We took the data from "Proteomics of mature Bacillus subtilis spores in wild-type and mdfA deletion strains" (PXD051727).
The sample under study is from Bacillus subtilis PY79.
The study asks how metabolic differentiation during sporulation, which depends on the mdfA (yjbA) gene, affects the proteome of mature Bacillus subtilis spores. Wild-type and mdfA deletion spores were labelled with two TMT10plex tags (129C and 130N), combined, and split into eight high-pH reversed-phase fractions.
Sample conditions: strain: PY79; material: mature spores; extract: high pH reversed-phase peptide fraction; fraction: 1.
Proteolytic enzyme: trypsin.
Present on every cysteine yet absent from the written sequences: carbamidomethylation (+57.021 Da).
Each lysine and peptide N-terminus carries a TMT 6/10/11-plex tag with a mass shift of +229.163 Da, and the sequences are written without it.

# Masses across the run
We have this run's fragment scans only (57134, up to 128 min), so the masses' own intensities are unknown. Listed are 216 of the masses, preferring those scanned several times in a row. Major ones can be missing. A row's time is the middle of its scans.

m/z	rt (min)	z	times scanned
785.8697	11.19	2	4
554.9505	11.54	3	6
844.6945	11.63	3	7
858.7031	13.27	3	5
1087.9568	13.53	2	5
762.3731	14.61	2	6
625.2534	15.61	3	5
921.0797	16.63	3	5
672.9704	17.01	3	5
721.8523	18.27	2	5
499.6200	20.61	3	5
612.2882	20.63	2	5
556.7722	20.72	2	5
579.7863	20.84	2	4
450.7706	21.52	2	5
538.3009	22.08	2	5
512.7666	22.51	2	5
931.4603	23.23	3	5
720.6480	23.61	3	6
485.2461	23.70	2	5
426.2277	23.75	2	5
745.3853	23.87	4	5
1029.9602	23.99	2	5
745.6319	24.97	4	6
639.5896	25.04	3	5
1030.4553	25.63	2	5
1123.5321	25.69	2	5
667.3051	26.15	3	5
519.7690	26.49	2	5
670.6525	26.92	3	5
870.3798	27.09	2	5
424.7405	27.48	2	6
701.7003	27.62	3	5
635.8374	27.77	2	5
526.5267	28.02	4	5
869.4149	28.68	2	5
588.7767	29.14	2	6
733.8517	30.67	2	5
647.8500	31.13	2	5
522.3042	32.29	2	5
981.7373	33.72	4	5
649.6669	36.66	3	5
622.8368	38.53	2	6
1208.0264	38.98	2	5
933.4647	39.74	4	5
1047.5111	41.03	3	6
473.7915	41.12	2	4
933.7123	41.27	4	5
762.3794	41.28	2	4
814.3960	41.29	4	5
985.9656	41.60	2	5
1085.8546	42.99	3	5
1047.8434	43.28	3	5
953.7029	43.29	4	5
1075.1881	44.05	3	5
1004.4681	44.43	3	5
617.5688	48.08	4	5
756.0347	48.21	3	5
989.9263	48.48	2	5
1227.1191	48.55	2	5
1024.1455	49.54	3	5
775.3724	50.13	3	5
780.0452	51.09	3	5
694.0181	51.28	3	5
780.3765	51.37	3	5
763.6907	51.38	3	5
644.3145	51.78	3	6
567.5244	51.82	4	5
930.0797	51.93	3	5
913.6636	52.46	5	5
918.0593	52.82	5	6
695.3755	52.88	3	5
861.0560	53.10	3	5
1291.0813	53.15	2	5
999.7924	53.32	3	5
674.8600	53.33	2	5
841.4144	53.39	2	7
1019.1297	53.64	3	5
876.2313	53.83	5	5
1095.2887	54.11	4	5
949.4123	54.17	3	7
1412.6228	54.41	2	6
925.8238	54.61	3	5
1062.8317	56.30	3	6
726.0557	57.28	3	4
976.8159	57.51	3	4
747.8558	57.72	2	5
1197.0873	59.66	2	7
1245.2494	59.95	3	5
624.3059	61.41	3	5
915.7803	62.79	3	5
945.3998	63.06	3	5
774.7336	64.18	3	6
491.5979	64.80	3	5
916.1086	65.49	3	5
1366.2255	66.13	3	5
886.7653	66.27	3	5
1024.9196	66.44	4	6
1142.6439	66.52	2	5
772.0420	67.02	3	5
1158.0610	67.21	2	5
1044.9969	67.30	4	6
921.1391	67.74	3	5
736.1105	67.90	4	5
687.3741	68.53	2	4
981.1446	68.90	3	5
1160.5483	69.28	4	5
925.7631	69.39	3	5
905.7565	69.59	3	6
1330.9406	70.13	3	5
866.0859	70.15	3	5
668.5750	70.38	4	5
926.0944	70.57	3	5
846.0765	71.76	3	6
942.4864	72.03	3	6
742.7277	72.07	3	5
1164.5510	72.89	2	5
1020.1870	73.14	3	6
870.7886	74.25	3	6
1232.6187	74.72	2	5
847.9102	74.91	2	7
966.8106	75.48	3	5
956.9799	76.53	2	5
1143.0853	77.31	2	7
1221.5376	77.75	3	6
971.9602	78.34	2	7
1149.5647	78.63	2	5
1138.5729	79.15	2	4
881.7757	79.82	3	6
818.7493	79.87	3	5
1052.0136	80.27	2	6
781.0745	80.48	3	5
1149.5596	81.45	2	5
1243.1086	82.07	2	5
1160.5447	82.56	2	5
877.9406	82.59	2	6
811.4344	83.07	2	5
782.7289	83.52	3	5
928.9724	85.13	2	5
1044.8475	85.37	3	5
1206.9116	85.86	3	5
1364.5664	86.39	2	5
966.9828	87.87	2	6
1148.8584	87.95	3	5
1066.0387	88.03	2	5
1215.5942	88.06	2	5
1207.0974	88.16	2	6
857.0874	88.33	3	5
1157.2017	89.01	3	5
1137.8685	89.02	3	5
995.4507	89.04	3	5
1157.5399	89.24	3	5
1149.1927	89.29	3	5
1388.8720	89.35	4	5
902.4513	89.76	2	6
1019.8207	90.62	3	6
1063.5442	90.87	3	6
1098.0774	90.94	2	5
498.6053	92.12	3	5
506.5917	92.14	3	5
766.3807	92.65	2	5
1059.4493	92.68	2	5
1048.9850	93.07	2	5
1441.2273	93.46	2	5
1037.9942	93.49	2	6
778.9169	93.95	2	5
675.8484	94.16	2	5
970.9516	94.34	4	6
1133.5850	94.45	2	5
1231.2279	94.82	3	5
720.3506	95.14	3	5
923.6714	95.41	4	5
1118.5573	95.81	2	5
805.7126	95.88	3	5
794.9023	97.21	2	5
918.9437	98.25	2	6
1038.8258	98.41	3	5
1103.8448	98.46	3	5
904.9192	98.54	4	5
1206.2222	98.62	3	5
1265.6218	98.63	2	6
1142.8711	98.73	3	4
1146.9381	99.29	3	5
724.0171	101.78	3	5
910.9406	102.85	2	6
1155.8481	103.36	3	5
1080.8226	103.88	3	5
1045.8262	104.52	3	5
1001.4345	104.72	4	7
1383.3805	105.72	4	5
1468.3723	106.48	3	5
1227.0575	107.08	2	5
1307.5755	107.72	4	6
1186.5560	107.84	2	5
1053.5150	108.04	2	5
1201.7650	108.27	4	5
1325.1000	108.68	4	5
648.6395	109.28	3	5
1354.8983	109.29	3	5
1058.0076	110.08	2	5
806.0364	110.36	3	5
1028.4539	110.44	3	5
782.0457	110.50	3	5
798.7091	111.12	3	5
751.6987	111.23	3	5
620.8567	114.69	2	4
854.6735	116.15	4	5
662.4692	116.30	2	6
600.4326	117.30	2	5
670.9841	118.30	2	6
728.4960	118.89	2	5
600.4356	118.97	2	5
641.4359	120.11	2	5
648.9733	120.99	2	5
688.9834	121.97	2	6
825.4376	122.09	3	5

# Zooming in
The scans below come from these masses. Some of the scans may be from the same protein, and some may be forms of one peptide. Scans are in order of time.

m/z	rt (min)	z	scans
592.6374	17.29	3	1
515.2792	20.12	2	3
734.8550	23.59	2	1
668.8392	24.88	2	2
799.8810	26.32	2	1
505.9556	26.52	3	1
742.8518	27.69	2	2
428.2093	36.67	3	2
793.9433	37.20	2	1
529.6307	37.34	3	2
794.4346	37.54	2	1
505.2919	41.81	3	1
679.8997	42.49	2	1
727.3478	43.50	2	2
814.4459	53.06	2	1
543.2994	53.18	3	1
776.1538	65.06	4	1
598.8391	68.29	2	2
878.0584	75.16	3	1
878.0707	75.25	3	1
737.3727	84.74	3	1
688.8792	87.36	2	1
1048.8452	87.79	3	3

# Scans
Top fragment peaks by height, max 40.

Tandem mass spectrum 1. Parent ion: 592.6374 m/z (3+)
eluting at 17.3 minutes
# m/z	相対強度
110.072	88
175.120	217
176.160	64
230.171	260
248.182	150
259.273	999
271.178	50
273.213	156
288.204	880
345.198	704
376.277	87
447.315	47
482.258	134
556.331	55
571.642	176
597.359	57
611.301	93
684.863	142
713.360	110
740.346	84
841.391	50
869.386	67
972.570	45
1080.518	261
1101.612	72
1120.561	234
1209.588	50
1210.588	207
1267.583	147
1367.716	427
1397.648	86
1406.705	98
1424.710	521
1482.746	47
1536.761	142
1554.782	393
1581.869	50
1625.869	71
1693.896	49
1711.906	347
Ranked matches:
1. N(deam)HEEEM(ox)KDLR	99%
Matched peaks: 175.12 y1, 288.20 y2, 345.20 b1, 482.26 b2, 611.30 b3, 740.35 b4, 869.39 b5, 271.18 y2-NH3, 972.57 y6-CH4SO, 1101.61 y7-CH4SO, 1367.72 y9-CH4SO, 1424.71 b8-CH4SO, 841.39 a5, 110.07 immonium H, 230.17 intact tag

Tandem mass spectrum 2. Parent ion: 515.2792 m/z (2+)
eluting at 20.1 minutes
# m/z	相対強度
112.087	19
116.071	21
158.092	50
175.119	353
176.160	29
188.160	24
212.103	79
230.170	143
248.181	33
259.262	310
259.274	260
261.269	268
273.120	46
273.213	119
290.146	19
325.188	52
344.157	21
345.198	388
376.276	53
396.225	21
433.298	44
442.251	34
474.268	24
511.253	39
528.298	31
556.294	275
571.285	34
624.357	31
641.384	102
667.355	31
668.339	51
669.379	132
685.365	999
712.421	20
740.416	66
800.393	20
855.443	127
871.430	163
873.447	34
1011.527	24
Ranked matches:
1. DPNLADR	99%
Matched peaks: 175.12 y1, 290.15 y2, 474.27 y4, 685.37 y6, 345.20 b1, 442.25 b2, 556.29 b3, 669.38 b4, 740.42 b5, 855.44 b6, 158.09 y1-NH3, 273.12 y2-NH3, 344.16 y3-NH3, 571.29 y5-NH3, 667.36 y6-H2O, 668.34 y6-NH3, 528.30 a3, 641.38 a4, 712.42 a5, 212.10 int PN, 325.19 int PNL, 396.23 int PNLA, 511.25 int PNLAD, 112.09 immonium R-NH3, 230.17 intact tag

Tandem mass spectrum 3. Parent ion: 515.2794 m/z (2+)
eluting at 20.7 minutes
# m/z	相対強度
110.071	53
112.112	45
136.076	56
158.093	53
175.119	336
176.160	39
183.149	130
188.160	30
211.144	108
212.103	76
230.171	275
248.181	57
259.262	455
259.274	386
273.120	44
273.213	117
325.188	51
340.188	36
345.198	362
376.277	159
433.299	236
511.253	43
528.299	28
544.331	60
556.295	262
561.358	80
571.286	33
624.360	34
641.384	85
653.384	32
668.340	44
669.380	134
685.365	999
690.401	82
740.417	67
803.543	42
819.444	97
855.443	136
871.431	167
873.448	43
The same precursor as scan 2. Recurring here: scan 2's b1, b3, b4, b5, b6, y1 and y6.
Ranked matches:
1. DPNLADR	99%
Matched peaks: 175.12 y1, 685.37 y6, 345.20 b1, 556.30 b3, 669.38 b4, 740.42 b5, 855.44 b6, 158.09 y1-NH3, 273.12 y2-NH3, 571.29 y5-NH3, 668.34 y6-NH3, 528.30 a3, 641.38 a4, 212.10 int PN, 325.19 int PNL, 511.25 int PNLAD, 230.17 intact tag

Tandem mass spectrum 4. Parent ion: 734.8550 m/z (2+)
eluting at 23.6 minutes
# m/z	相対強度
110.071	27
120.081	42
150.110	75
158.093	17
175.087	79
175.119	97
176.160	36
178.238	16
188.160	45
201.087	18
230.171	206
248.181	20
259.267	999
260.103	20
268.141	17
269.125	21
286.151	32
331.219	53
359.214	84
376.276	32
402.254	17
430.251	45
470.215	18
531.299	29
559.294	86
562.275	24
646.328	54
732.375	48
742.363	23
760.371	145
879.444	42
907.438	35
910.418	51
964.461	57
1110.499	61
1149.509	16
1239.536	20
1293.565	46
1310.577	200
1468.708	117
Ranked matches:
1. EAESNFGW(ox)QR	75%
Matched peaks: 175.12 y1, 562.28 y4, 910.42 y7, 1110.50 y9, 359.21 b1, 430.25 b2, 559.29 b3, 646.33 b4, 760.37 b5, 907.44 b6, 964.46 b7, 158.09 y1-NH3, 286.15 y2-NH3, 742.36 b5-H2O, 1149.51 b8-NH3, 331.22 a1, 402.25 a2, 531.30 a3, 732.38 a5, 879.44 a6, 1468.71 precursor, 120.08 immonium F, 230.17 intact tag

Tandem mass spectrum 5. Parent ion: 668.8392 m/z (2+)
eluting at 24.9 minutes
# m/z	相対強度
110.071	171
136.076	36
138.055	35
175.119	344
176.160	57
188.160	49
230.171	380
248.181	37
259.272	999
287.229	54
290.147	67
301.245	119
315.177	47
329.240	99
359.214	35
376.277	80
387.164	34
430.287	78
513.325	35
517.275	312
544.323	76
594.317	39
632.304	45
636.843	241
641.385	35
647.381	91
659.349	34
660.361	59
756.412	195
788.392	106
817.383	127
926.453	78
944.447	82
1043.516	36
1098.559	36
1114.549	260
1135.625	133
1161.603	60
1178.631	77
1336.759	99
Ranked matches:
1. VTM(ox)QN(deam)LNDR	98%
Matched peaks: 175.12 y1, 290.15 y2, 517.28 y4, 632.30 y5, 329.24 b1, 430.29 b2, 387.16 y3-NH3, 944.45 y8-CH4SO, 513.33 b3-CH4SO, 641.39 b4-CH4SO, 756.41 b5-CH4SO, 1098.56 b8-CH4SO, 301.25 a1, 636.84 precursor-CH4SO^2+, 230.17 intact tag

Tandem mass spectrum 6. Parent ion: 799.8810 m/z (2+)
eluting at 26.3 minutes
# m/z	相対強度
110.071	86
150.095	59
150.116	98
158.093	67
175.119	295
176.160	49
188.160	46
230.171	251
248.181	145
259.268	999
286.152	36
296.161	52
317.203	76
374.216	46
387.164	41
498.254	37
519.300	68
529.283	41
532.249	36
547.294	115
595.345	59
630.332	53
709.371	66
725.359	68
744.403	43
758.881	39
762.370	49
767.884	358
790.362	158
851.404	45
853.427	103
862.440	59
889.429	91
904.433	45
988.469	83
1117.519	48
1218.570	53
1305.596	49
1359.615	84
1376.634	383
Ranked matches:
1. STEM(ox)CVIGANDR with an M+1 precursor	99%
Matched peaks: 175.12 y1, 532.25 y5, 744.40 y7, 904.43 y8, 317.20 b1, 547.29 b3, 158.09 y1-NH3, 387.16 y3-NH3, 529.28 b3-H2O, 630.33 b4-CH4SO, 790.36 b5-CH4SO, 889.43 b6-CH4SO, 519.30 a3, 230.17 intact tag

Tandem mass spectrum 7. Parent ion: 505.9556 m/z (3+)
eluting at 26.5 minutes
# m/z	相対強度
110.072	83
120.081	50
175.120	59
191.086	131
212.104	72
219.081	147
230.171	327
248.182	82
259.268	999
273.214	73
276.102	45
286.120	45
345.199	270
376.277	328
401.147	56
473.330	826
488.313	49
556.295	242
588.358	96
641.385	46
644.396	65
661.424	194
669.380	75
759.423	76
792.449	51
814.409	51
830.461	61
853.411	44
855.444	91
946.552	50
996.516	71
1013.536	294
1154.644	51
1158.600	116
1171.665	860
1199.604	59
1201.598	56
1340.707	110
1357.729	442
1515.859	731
Relative to scan 3, the neutral mass is about 486.30 Da heavier. Shared peaks include that scan's b1, b3, b4 and b6. Moved by the same mass: that scan's y1 to 661.42 (y3 here), y6 to 1171.67 (y8 here).
Ranked matches:
1. DPNLADREK	99%
Matched peaks: 376.28 y1, 661.42 y3, 1171.67 y8, 345.20 b1, 556.30 b3, 669.38 b4, 855.44 b6, 644.40 y3-NH3, 759.42 y4-NH3, 830.46 y5-NH3, 1154.64 y8-NH3, 641.39 a4, 1515.86 precursor, 230.17 intact tag

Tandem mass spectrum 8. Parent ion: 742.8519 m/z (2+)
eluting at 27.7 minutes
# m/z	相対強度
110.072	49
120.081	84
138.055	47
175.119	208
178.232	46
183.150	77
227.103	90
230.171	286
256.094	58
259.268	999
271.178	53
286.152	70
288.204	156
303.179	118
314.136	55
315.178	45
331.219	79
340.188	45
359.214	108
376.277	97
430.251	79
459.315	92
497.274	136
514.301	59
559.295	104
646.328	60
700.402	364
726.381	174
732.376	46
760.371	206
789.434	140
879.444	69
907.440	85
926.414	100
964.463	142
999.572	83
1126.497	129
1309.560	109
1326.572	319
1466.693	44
Ranked matches:
1. EAESNFGW(diox)QR	90%
Matched peaks: 175.12 y1, 303.18 y2, 926.41 y7, 1126.50 y9, 359.21 b1, 430.25 b2, 559.30 b3, 646.33 b4, 760.37 b5, 907.44 b6, 964.46 b7, 286.15 y2-NH3, 331.22 a1, 732.38 a5, 879.44 a6, 120.08 immonium F, 230.17 intact tag

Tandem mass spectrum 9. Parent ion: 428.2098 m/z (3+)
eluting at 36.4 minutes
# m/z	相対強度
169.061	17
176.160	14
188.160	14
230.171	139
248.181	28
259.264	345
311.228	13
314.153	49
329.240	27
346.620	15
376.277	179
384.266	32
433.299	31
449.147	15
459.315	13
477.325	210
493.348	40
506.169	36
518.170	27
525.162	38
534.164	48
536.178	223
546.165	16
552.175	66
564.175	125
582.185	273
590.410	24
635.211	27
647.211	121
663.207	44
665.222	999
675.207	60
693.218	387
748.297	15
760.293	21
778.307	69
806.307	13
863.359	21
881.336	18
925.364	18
Ranked matches: unassigned

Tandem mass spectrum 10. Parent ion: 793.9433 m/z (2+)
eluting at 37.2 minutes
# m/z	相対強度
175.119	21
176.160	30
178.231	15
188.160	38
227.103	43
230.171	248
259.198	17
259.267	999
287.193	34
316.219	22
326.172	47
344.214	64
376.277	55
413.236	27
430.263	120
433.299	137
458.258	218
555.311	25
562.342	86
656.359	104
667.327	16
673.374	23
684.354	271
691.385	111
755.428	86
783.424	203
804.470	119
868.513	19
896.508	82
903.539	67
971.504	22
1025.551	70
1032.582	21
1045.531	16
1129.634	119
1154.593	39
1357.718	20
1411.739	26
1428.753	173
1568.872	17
Ranked matches:
1. GGNPEVIEEGK	99%
Matched peaks: 376.28 y1, 433.30 y2, 562.34 y3, 691.39 y4, 804.47 y5, 903.54 y6, 1032.58 y7, 1129.63 y8, 287.19 b1, 344.21 b2, 458.26 b3, 555.31 b4, 684.35 b5, 783.42 b6, 896.51 b7, 1025.55 b8, 1154.59 b9, 673.37 y4-H2O, 667.33 b5-NH3, 259.20 a1, 316.22 a2, 430.26 a3, 656.36 a5, 755.43 a6, 868.51 a7, 227.10 int PE, 326.17 int PEV, 230.17 intact tag

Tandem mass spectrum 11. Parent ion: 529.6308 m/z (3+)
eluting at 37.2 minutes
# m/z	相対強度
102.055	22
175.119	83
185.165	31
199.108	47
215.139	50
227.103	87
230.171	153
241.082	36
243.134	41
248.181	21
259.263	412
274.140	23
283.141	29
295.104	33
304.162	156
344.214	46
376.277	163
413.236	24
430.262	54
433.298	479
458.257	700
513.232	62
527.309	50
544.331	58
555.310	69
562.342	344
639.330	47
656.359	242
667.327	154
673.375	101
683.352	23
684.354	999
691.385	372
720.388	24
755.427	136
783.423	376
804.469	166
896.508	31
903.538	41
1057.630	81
Same neutral mass as scan 10, at another charge and at about the same time. The peaks in common include that scan's b6, b7, y1, y2, y3, y4, y5 and y6.
Ranked matches:
1. GGNPEVIEEGK	99%
Matched peaks: 376.28 y1, 433.30 y2, 562.34 y3, 691.39 y4, 804.47 y5, 903.54 y6, 344.21 b2, 458.26 b3, 555.31 b4, 684.35 b5, 783.42 b6, 896.51 b7, 544.33 y3-H2O, 673.38 y4-H2O, 667.33 b5-NH3, 430.26 a3, 656.36 a5, 755.43 a6, 199.11 int PE-CO, 215.14 int IE-CO, 227.10 int PE, 243.13 int IE, 102.06 immonium E, 230.17 intact tag

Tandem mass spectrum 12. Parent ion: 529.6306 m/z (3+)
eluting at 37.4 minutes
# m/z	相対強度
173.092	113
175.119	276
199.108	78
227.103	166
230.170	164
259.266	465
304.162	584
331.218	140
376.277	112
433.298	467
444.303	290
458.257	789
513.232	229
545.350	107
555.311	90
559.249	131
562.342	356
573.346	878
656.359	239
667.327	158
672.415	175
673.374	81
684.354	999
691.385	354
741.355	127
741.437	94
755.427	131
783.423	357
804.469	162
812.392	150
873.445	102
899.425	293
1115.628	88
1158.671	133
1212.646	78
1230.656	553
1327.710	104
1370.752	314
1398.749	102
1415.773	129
The same precursor as scan 11 and at about the same time. Shared peaks include scan 11's b4, b5, b6, y1, y2, y3, y4 and y5.
Ranked matches:
1. GGNPEVIEEGK	99%
Matched peaks: 376.28 y1, 433.30 y2, 562.34 y3, 691.39 y4, 804.47 y5, 458.26 b3, 555.31 b4, 684.35 b5, 783.42 b6, 673.37 y4-H2O, 667.33 b5-NH3, 656.36 a5, 755.43 a6, 230.17 intact tag

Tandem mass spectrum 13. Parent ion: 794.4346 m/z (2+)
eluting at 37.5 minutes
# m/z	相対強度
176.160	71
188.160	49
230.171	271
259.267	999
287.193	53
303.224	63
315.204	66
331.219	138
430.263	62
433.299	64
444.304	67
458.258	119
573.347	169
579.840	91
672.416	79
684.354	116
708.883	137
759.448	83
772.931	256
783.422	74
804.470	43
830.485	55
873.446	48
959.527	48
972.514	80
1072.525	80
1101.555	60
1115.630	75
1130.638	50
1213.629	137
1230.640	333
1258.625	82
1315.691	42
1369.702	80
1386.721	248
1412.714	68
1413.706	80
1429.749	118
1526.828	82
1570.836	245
Ranked matches:
1. GGNPEVIEEGK with an M+1 precursor	55%
Matched peaks: 433.30 y2, 804.47 y5, 287.19 b1, 458.26 b3, 684.35 b5, 783.42 b6, 430.26 a3, 230.17 intact tag

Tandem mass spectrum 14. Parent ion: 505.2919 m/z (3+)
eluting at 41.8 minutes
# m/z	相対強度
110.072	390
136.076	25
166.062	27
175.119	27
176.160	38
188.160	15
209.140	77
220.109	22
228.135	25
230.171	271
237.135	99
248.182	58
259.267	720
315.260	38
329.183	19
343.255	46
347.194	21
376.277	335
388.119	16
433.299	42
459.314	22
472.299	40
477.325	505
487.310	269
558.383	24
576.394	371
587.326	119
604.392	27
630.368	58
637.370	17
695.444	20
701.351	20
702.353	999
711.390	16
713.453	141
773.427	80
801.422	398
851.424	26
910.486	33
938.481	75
Ranked matches:
1. IEDDVHVTK	99%
Matched peaks: 376.28 y1, 477.33 y2, 576.39 y3, 713.45 y4, 343.26 b1, 472.30 b2, 587.33 b3, 702.35 b4, 801.42 b5, 938.48 b6, 459.31 y2-H2O, 558.38 y3-H2O, 695.44 y4-H2O, 315.26 a1, 773.43 a5, 910.49 a6, 209.14 int VH-CO, 237.14 int VH, 110.07 immonium H, 230.17 intact tag

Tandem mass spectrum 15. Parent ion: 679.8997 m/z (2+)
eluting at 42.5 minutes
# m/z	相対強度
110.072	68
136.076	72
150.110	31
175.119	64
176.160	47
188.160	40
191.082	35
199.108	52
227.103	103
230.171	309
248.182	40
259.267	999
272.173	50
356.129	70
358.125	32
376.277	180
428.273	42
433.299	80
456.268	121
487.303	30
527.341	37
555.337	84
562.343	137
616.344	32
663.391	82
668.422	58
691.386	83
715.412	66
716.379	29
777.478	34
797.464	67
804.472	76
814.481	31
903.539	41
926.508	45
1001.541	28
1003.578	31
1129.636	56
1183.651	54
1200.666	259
Compared with scan 12, the neutral mass is about 228.09 Da lighter. Recurring here: that scan's y1, y2, y3, y4 and y5. Moved by the same mass: that scan's b5 to 456.27 (b2 here), b6 to 555.34 (b3 here).
Ranked matches:
1. PEVIEEGK	99%
Matched peaks: 376.28 y1, 433.30 y2, 562.34 y3, 691.39 y4, 804.47 y5, 903.54 y6, 456.27 b2, 555.34 b3, 668.42 b4, 797.46 b5, 926.51 b6, 428.27 a2, 527.34 a3, 230.17 intact tag

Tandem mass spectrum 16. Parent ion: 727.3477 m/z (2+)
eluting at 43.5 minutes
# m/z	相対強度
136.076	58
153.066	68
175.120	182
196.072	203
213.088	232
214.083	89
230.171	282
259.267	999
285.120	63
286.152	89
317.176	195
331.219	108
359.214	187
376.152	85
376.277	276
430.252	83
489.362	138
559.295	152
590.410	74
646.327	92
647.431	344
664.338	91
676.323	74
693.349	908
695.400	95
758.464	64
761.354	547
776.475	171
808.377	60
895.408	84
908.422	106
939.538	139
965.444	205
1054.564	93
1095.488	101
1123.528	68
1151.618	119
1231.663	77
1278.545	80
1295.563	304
Against scan 8, this peptide measures about 31.01 Da lighter. Recurring here: scan 8's b1, b2, b3, b4 and y1. Shifted by that mass: that scan's y7 to 895.41, y9 to 1095.49.
Ranked matches:
1. EAESN(deam)FGWQR	99%
Matched peaks: 175.12 y1, 693.35 y5, 808.38 y6, 895.41 y7, 1095.49 y9, 359.21 b1, 430.25 b2, 559.30 b3, 646.33 b4, 761.35 b5, 908.42 b6, 965.44 b7, 286.15 y2-NH3, 676.32 y5-NH3, 331.22 a1, 230.17 intact tag

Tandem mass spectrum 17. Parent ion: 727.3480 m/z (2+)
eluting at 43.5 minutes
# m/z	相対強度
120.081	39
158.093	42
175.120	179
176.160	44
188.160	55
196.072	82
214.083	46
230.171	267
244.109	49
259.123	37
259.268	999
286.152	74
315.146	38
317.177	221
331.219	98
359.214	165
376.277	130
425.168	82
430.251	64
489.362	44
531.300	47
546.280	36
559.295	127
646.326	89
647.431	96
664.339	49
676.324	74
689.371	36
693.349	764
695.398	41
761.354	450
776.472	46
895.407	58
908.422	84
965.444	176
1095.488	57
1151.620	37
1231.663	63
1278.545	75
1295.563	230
Same precursor as scan 16 and at about the same time. Shared peaks include that scan's b4, b5, b6, b7, y1, y5, y7 and y9.
Ranked matches:
1. EAESN(deam)FGWQR	99%
Matched peaks: 175.12 y1, 546.28 y4, 693.35 y5, 895.41 y7, 1095.49 y9, 359.21 b1, 430.25 b2, 559.30 b3, 646.33 b4, 761.35 b5, 908.42 b6, 965.44 b7, 158.09 y1-NH3, 286.15 y2-NH3, 676.32 y5-NH3, 331.22 a1, 531.30 a3, 244.11 int GW, 315.15 int WQ, 120.08 immonium F, 230.17 intact tag

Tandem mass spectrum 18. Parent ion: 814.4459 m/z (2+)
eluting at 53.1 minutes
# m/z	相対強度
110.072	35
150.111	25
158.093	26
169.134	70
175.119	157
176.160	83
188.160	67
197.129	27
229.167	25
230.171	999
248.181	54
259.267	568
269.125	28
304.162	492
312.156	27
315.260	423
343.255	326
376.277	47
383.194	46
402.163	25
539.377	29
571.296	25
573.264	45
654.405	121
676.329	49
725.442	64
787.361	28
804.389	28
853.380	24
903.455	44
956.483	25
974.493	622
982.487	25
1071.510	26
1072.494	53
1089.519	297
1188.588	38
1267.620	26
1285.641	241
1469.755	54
Ranked matches:
1. IPVN(deam)AVQGSLDER	99%
Matched peaks: 175.12 y1, 304.16 y2, 676.33 y6, 804.39 y7, 903.46 y8, 974.49 y9, 1089.52 y10, 1188.59 y11, 1285.64 y12, 343.26 b1, 539.38 b3, 654.41 b4, 725.44 b5, 158.09 y1-NH3, 402.16 y3-NH3, 787.36 y7-NH3, 956.48 y9-H2O, 1071.51 y10-H2O, 1072.49 y10-NH3, 1267.62 y12-H2O, 315.26 a1, 169.13 int PV-CO, 197.13 int PV, 312.16 int PVN(deam), 383.19 int PVN(deam)A, 230.17 intact tag

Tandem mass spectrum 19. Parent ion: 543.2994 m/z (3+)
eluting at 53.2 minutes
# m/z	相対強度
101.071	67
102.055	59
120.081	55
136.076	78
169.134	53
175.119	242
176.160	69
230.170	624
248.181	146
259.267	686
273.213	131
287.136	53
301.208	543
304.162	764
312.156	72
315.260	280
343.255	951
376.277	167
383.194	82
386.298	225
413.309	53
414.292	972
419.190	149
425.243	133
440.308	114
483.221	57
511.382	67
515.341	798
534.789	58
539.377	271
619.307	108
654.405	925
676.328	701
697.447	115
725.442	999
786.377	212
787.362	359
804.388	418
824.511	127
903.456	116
Same neutral mass as scan 18, in a different charge state and at about the same time. Shared peaks include scan 18's b3, b4, b5, y1, y2, y6, y7 and y8.
Ranked matches:
1. IPVN(deam)AVQGSLDER	99%
Matched peaks: 175.12 y1, 304.16 y2, 419.19 y3, 619.31 y5, 676.33 y6, 804.39 y7, 903.46 y8, 343.26 b1, 440.31 b2, 539.38 b3, 654.41 b4, 725.44 b5, 824.51 b6, 287.14 y2-NH3, 786.38 y7-H2O, 787.36 y7-NH3, 315.26 a1, 511.38 a3, 697.45 a5, 312.16 int PVN(deam), 383.19 int PVN(deam)A, 101.07 immonium Q, 102.06 immonium E, 230.17 intact tag

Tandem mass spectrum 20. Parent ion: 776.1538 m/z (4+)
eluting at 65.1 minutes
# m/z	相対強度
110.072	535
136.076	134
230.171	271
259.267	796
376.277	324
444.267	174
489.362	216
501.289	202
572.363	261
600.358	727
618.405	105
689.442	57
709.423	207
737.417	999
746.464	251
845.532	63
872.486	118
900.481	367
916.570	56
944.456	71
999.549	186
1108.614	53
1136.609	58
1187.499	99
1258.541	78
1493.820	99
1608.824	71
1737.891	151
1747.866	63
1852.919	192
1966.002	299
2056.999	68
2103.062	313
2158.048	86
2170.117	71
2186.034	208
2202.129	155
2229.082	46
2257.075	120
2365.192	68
Ranked matches:
1. VDGVHYVHLDEDRYEEAVGAELK	99%
Matched peaks: 376.28 y1, 489.36 y2, 618.41 y3, 689.44 y4, 746.46 y5, 845.53 y6, 916.57 y7, 1493.82 y11, 1737.89 y13, 1852.92 y14, 1966.00 y15, 2103.06 y16, 2202.13 y17, 2365.19 y18, 444.27 b2, 501.29 b3, 600.36 b4, 737.42 b5, 900.48 b6, 999.55 b7, 1136.61 b8, 2057.00 b15, 2186.03 b16, 2257.08 b17, 1747.87 b13-NH3, 572.36 a4, 709.42 a5, 872.49 a6, 1108.61 a8, 2158.05 a16, 2229.08 a17, 110.07 immonium H, 136.08 immonium Y, 230.17 intact tag

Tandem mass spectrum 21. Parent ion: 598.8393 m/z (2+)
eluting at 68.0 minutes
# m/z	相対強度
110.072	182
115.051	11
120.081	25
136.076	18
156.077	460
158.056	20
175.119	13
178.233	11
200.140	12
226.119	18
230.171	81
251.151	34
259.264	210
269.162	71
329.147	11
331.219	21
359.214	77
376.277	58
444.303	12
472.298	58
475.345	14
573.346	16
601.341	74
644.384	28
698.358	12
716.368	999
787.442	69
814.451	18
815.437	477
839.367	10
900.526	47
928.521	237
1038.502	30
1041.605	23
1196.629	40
Ranked matches:
1. ELEDVLLH	99%
Matched peaks: 156.08 y1, 269.16 y2, 359.21 b1, 472.30 b2, 601.34 b3, 716.37 b4, 815.44 b5, 928.52 b6, 1041.61 b7, 251.15 y2-H2O, 698.36 b4-H2O, 331.22 a1, 444.30 a2, 573.35 a3, 787.44 a5, 900.53 a6, 110.07 immonium H, 230.17 intact tag

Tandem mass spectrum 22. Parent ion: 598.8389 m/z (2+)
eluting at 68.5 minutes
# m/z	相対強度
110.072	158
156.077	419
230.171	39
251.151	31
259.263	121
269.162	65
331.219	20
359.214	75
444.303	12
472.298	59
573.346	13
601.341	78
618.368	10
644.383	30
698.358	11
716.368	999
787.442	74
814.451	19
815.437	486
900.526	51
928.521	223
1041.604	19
Same precursor as scan 21. Recurring here: that scan's b2, b3, b4, b5, b6, b7, y1 and y2.
Ranked matches:
1. ELEDVLLH	99%
Matched peaks: 156.08 y1, 269.16 y2, 359.21 b1, 472.30 b2, 601.34 b3, 716.37 b4, 815.44 b5, 928.52 b6, 1041.60 b7, 251.15 y2-H2O, 698.36 b4-H2O, 331.22 a1, 444.30 a2, 573.35 a3, 787.44 a5, 900.53 a6, 110.07 immonium H, 230.17 intact tag

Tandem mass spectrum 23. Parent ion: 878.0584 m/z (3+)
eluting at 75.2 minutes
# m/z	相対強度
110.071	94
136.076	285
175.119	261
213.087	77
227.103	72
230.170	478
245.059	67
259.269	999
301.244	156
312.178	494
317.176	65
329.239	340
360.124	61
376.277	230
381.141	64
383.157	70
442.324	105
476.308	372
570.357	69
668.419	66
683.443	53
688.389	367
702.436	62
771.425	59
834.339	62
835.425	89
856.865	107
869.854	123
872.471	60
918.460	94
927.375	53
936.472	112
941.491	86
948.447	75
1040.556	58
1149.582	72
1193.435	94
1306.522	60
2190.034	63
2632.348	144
Ranked matches:
1. VFPDM(ox)TYNILDEDEYDDHR	99%
Matched peaks: 175.12 y1, 312.18 y2, 834.34 y6, 1193.44 y9, 1306.52 y10, 329.24 b1, 476.31 b2, 688.39 b4, 835.43 b5, 936.47 b6, 771.43 b5-CH4SO, 872.47 b6-CH4SO, 918.46 b6-H2O, 1149.58 b8-CH4SO, 301.24 a1, 213.09 int PD, 360.12 int PDM(ox), 110.07 immonium H, 136.08 immonium Y, 230.17 intact tag

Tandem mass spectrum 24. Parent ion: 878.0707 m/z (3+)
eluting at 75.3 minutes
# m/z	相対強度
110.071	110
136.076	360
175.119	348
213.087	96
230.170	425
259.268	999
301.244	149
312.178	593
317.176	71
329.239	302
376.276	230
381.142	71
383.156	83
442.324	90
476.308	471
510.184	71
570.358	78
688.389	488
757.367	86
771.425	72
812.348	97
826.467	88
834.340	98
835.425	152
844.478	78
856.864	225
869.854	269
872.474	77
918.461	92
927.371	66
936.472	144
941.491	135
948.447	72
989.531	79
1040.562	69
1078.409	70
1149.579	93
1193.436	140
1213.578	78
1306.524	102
The same precursor as scan 23 and at about the same time. Recurring here: scan 23's b4, b5, b6, y1, y2, y6, y9 and y10.
Ranked matches:
1. VFPDM(ox)TYNILDEDEYDDHR	90%
Matched peaks: 175.12 y1, 312.18 y2, 834.34 y6, 1078.41 y8, 1193.44 y9, 1306.52 y10, 329.24 b1, 476.31 b2, 688.39 b4, 835.43 b5, 936.47 b6, 1213.58 b8, 771.43 b5-CH4SO, 872.47 b6-CH4SO, 918.46 b6-H2O, 1149.58 b8-CH4SO, 301.24 a1, 213.09 int PD, 110.07 immonium H, 136.08 immonium Y, 230.17 intact tag

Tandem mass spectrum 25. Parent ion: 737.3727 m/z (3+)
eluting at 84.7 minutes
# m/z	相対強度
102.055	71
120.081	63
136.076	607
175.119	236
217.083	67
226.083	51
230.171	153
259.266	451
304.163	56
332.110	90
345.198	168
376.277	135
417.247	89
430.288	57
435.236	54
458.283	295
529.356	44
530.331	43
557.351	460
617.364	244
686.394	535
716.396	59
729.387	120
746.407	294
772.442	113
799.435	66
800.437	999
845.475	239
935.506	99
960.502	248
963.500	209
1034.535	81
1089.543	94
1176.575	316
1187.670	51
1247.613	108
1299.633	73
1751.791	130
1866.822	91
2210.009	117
Ranked matches:
1. DLVENYASEDVESIIER	99%
Matched peaks: 175.12 y1, 304.16 y2, 417.25 y3, 530.33 y4, 617.36 y5, 746.41 y6, 845.48 y7, 960.50 y8, 1089.54 y9, 1176.58 y10, 1247.61 y11, 345.20 b1, 458.28 b2, 557.35 b3, 686.39 b4, 800.44 b5, 963.50 b6, 1034.54 b7, 430.29 a2, 529.36 a3, 772.44 a5, 935.51 a6, 217.08 int SE, 332.11 int SED, 102.06 immonium E, 136.08 immonium Y, 230.17 intact tag

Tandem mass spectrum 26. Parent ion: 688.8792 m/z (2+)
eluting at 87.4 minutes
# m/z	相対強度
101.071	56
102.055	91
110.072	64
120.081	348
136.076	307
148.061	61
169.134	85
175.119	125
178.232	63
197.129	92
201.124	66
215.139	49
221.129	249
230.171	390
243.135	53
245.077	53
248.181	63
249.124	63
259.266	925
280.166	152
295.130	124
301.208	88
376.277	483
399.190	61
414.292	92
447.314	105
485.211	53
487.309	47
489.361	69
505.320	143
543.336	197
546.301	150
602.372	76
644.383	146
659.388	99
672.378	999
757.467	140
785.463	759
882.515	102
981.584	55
Ranked matches:
1. ALEELPVTFE	99%
Matched peaks: 148.06 y1, 295.13 y2, 301.21 b1, 414.29 b2, 543.34 b3, 672.38 b4, 785.46 b5, 882.52 b6, 981.58 b7, 644.38 a4, 757.47 a5, 102.06 immonium E, 120.08 immonium F, 230.17 intact tag

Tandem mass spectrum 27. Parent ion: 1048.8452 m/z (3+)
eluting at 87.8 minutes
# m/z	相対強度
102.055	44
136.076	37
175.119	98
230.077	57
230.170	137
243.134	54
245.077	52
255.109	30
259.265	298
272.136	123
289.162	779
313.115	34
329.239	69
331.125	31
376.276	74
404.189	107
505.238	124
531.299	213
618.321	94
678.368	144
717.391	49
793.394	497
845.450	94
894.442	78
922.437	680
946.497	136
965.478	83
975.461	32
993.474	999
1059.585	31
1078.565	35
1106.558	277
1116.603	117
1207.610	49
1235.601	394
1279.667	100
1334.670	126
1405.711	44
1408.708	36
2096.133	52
Ranked matches:
1. TM(ox)VTESDGRTWITREPAICYFHAR with an M+2 precursor	60%
Matched peaks: 175.12 y1, 678.37 b4, 894.44 b6, 102.06 immonium E, 136.08 immonium Y, 230.17 intact tag

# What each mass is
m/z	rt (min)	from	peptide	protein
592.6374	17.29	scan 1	N(deam)HEEEM(ox)KDLR	KRT10 of Homo sapiens (or a close relative), a contaminant
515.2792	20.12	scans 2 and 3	DPNLADR	cotSA
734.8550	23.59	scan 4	EAESNFGW(ox)QR (uncertain)	cotSA, if the peptide is right
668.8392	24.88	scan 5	VTM(ox)QN(deam)LNDR	KRT10 of Homo sapiens (or a close relative), a contaminant
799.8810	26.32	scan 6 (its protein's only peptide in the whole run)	STEM(ox)CVIGANDR with an M+1 precursor	ygaC (rests on one peptide)
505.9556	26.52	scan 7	DPNLADREK	cotSA
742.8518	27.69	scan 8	EAESNFGW(diox)QR	cotSA
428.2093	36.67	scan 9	unassigned	-
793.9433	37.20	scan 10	GGNPEVIEEGK	cotSA
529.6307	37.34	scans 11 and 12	GGNPEVIEEGK	cotSA
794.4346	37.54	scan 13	GGNPEVIEEGK with an M+1 precursor (uncertain)	cotSA, if the peptide is right
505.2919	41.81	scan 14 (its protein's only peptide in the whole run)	IEDDVHVTK	ykvY (rests on one peptide)
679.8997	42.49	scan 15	PEVIEEGK	cotSA
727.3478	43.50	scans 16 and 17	EAESN(deam)FGWQR	cotSA
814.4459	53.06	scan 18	IPVN(deam)AVQGSLDER	yugN
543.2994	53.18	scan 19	IPVN(deam)AVQGSLDER	yugN
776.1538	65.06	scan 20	VDGVHYVHLDEDRYEEAVGAELK	cotSA
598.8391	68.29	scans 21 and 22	ELEDVLLH	yugN
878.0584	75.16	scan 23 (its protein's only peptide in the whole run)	VFPDM(ox)TYNILDEDEYDDHR	ygaC (rests on one peptide)
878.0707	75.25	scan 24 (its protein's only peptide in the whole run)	VFPDM(ox)TYNILDEDEYDDHR	ygaC (rests on one peptide)
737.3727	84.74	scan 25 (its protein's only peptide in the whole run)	DLVENYASEDVESIIER	rsbX (rests on one peptide)
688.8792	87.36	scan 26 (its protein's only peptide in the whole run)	ALEELPVTFE	bioI (rests on one peptide)
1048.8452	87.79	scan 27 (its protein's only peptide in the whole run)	TM(ox)VTESDGRTWITREPAICYFHAR with an M+2 precursor (uncertain)	ygaC, if the peptide is right (rests on one peptide)

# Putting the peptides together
- Scans 1 and 5: 2 peptides of Keratin, type I cytoskeletal 10 (KRT10, P13645, Homo sapiens), a common contaminant. These scans cover residues 148-156 and 286-295 of its 584 residues.
- Scans 2, 3, 7, 8, 10, 11, 12, 15, 16, 17 and 20: 6 peptides of Spore coat protein SA (cotSA, P46915). These scans cover residues 45-76, 307-317 and 355-364 of its 377 residues. Scans 4 and 13 may belong here too.
- Scans 6, 23 and 24: 2 peptides of Nucleoside triphosphate/diphosphate phosphatase (ygaC, Q796Z1). These scans cover residues 33-44 and 110-128 of its 176 residues. Scan 27 may belong here too.
- Scans 18, 19, 21 and 22: 2 peptides of Uncharacterized protein YugN (yugN, O05246). These scans cover residues 55-67 and 127-134 of its 134 residues.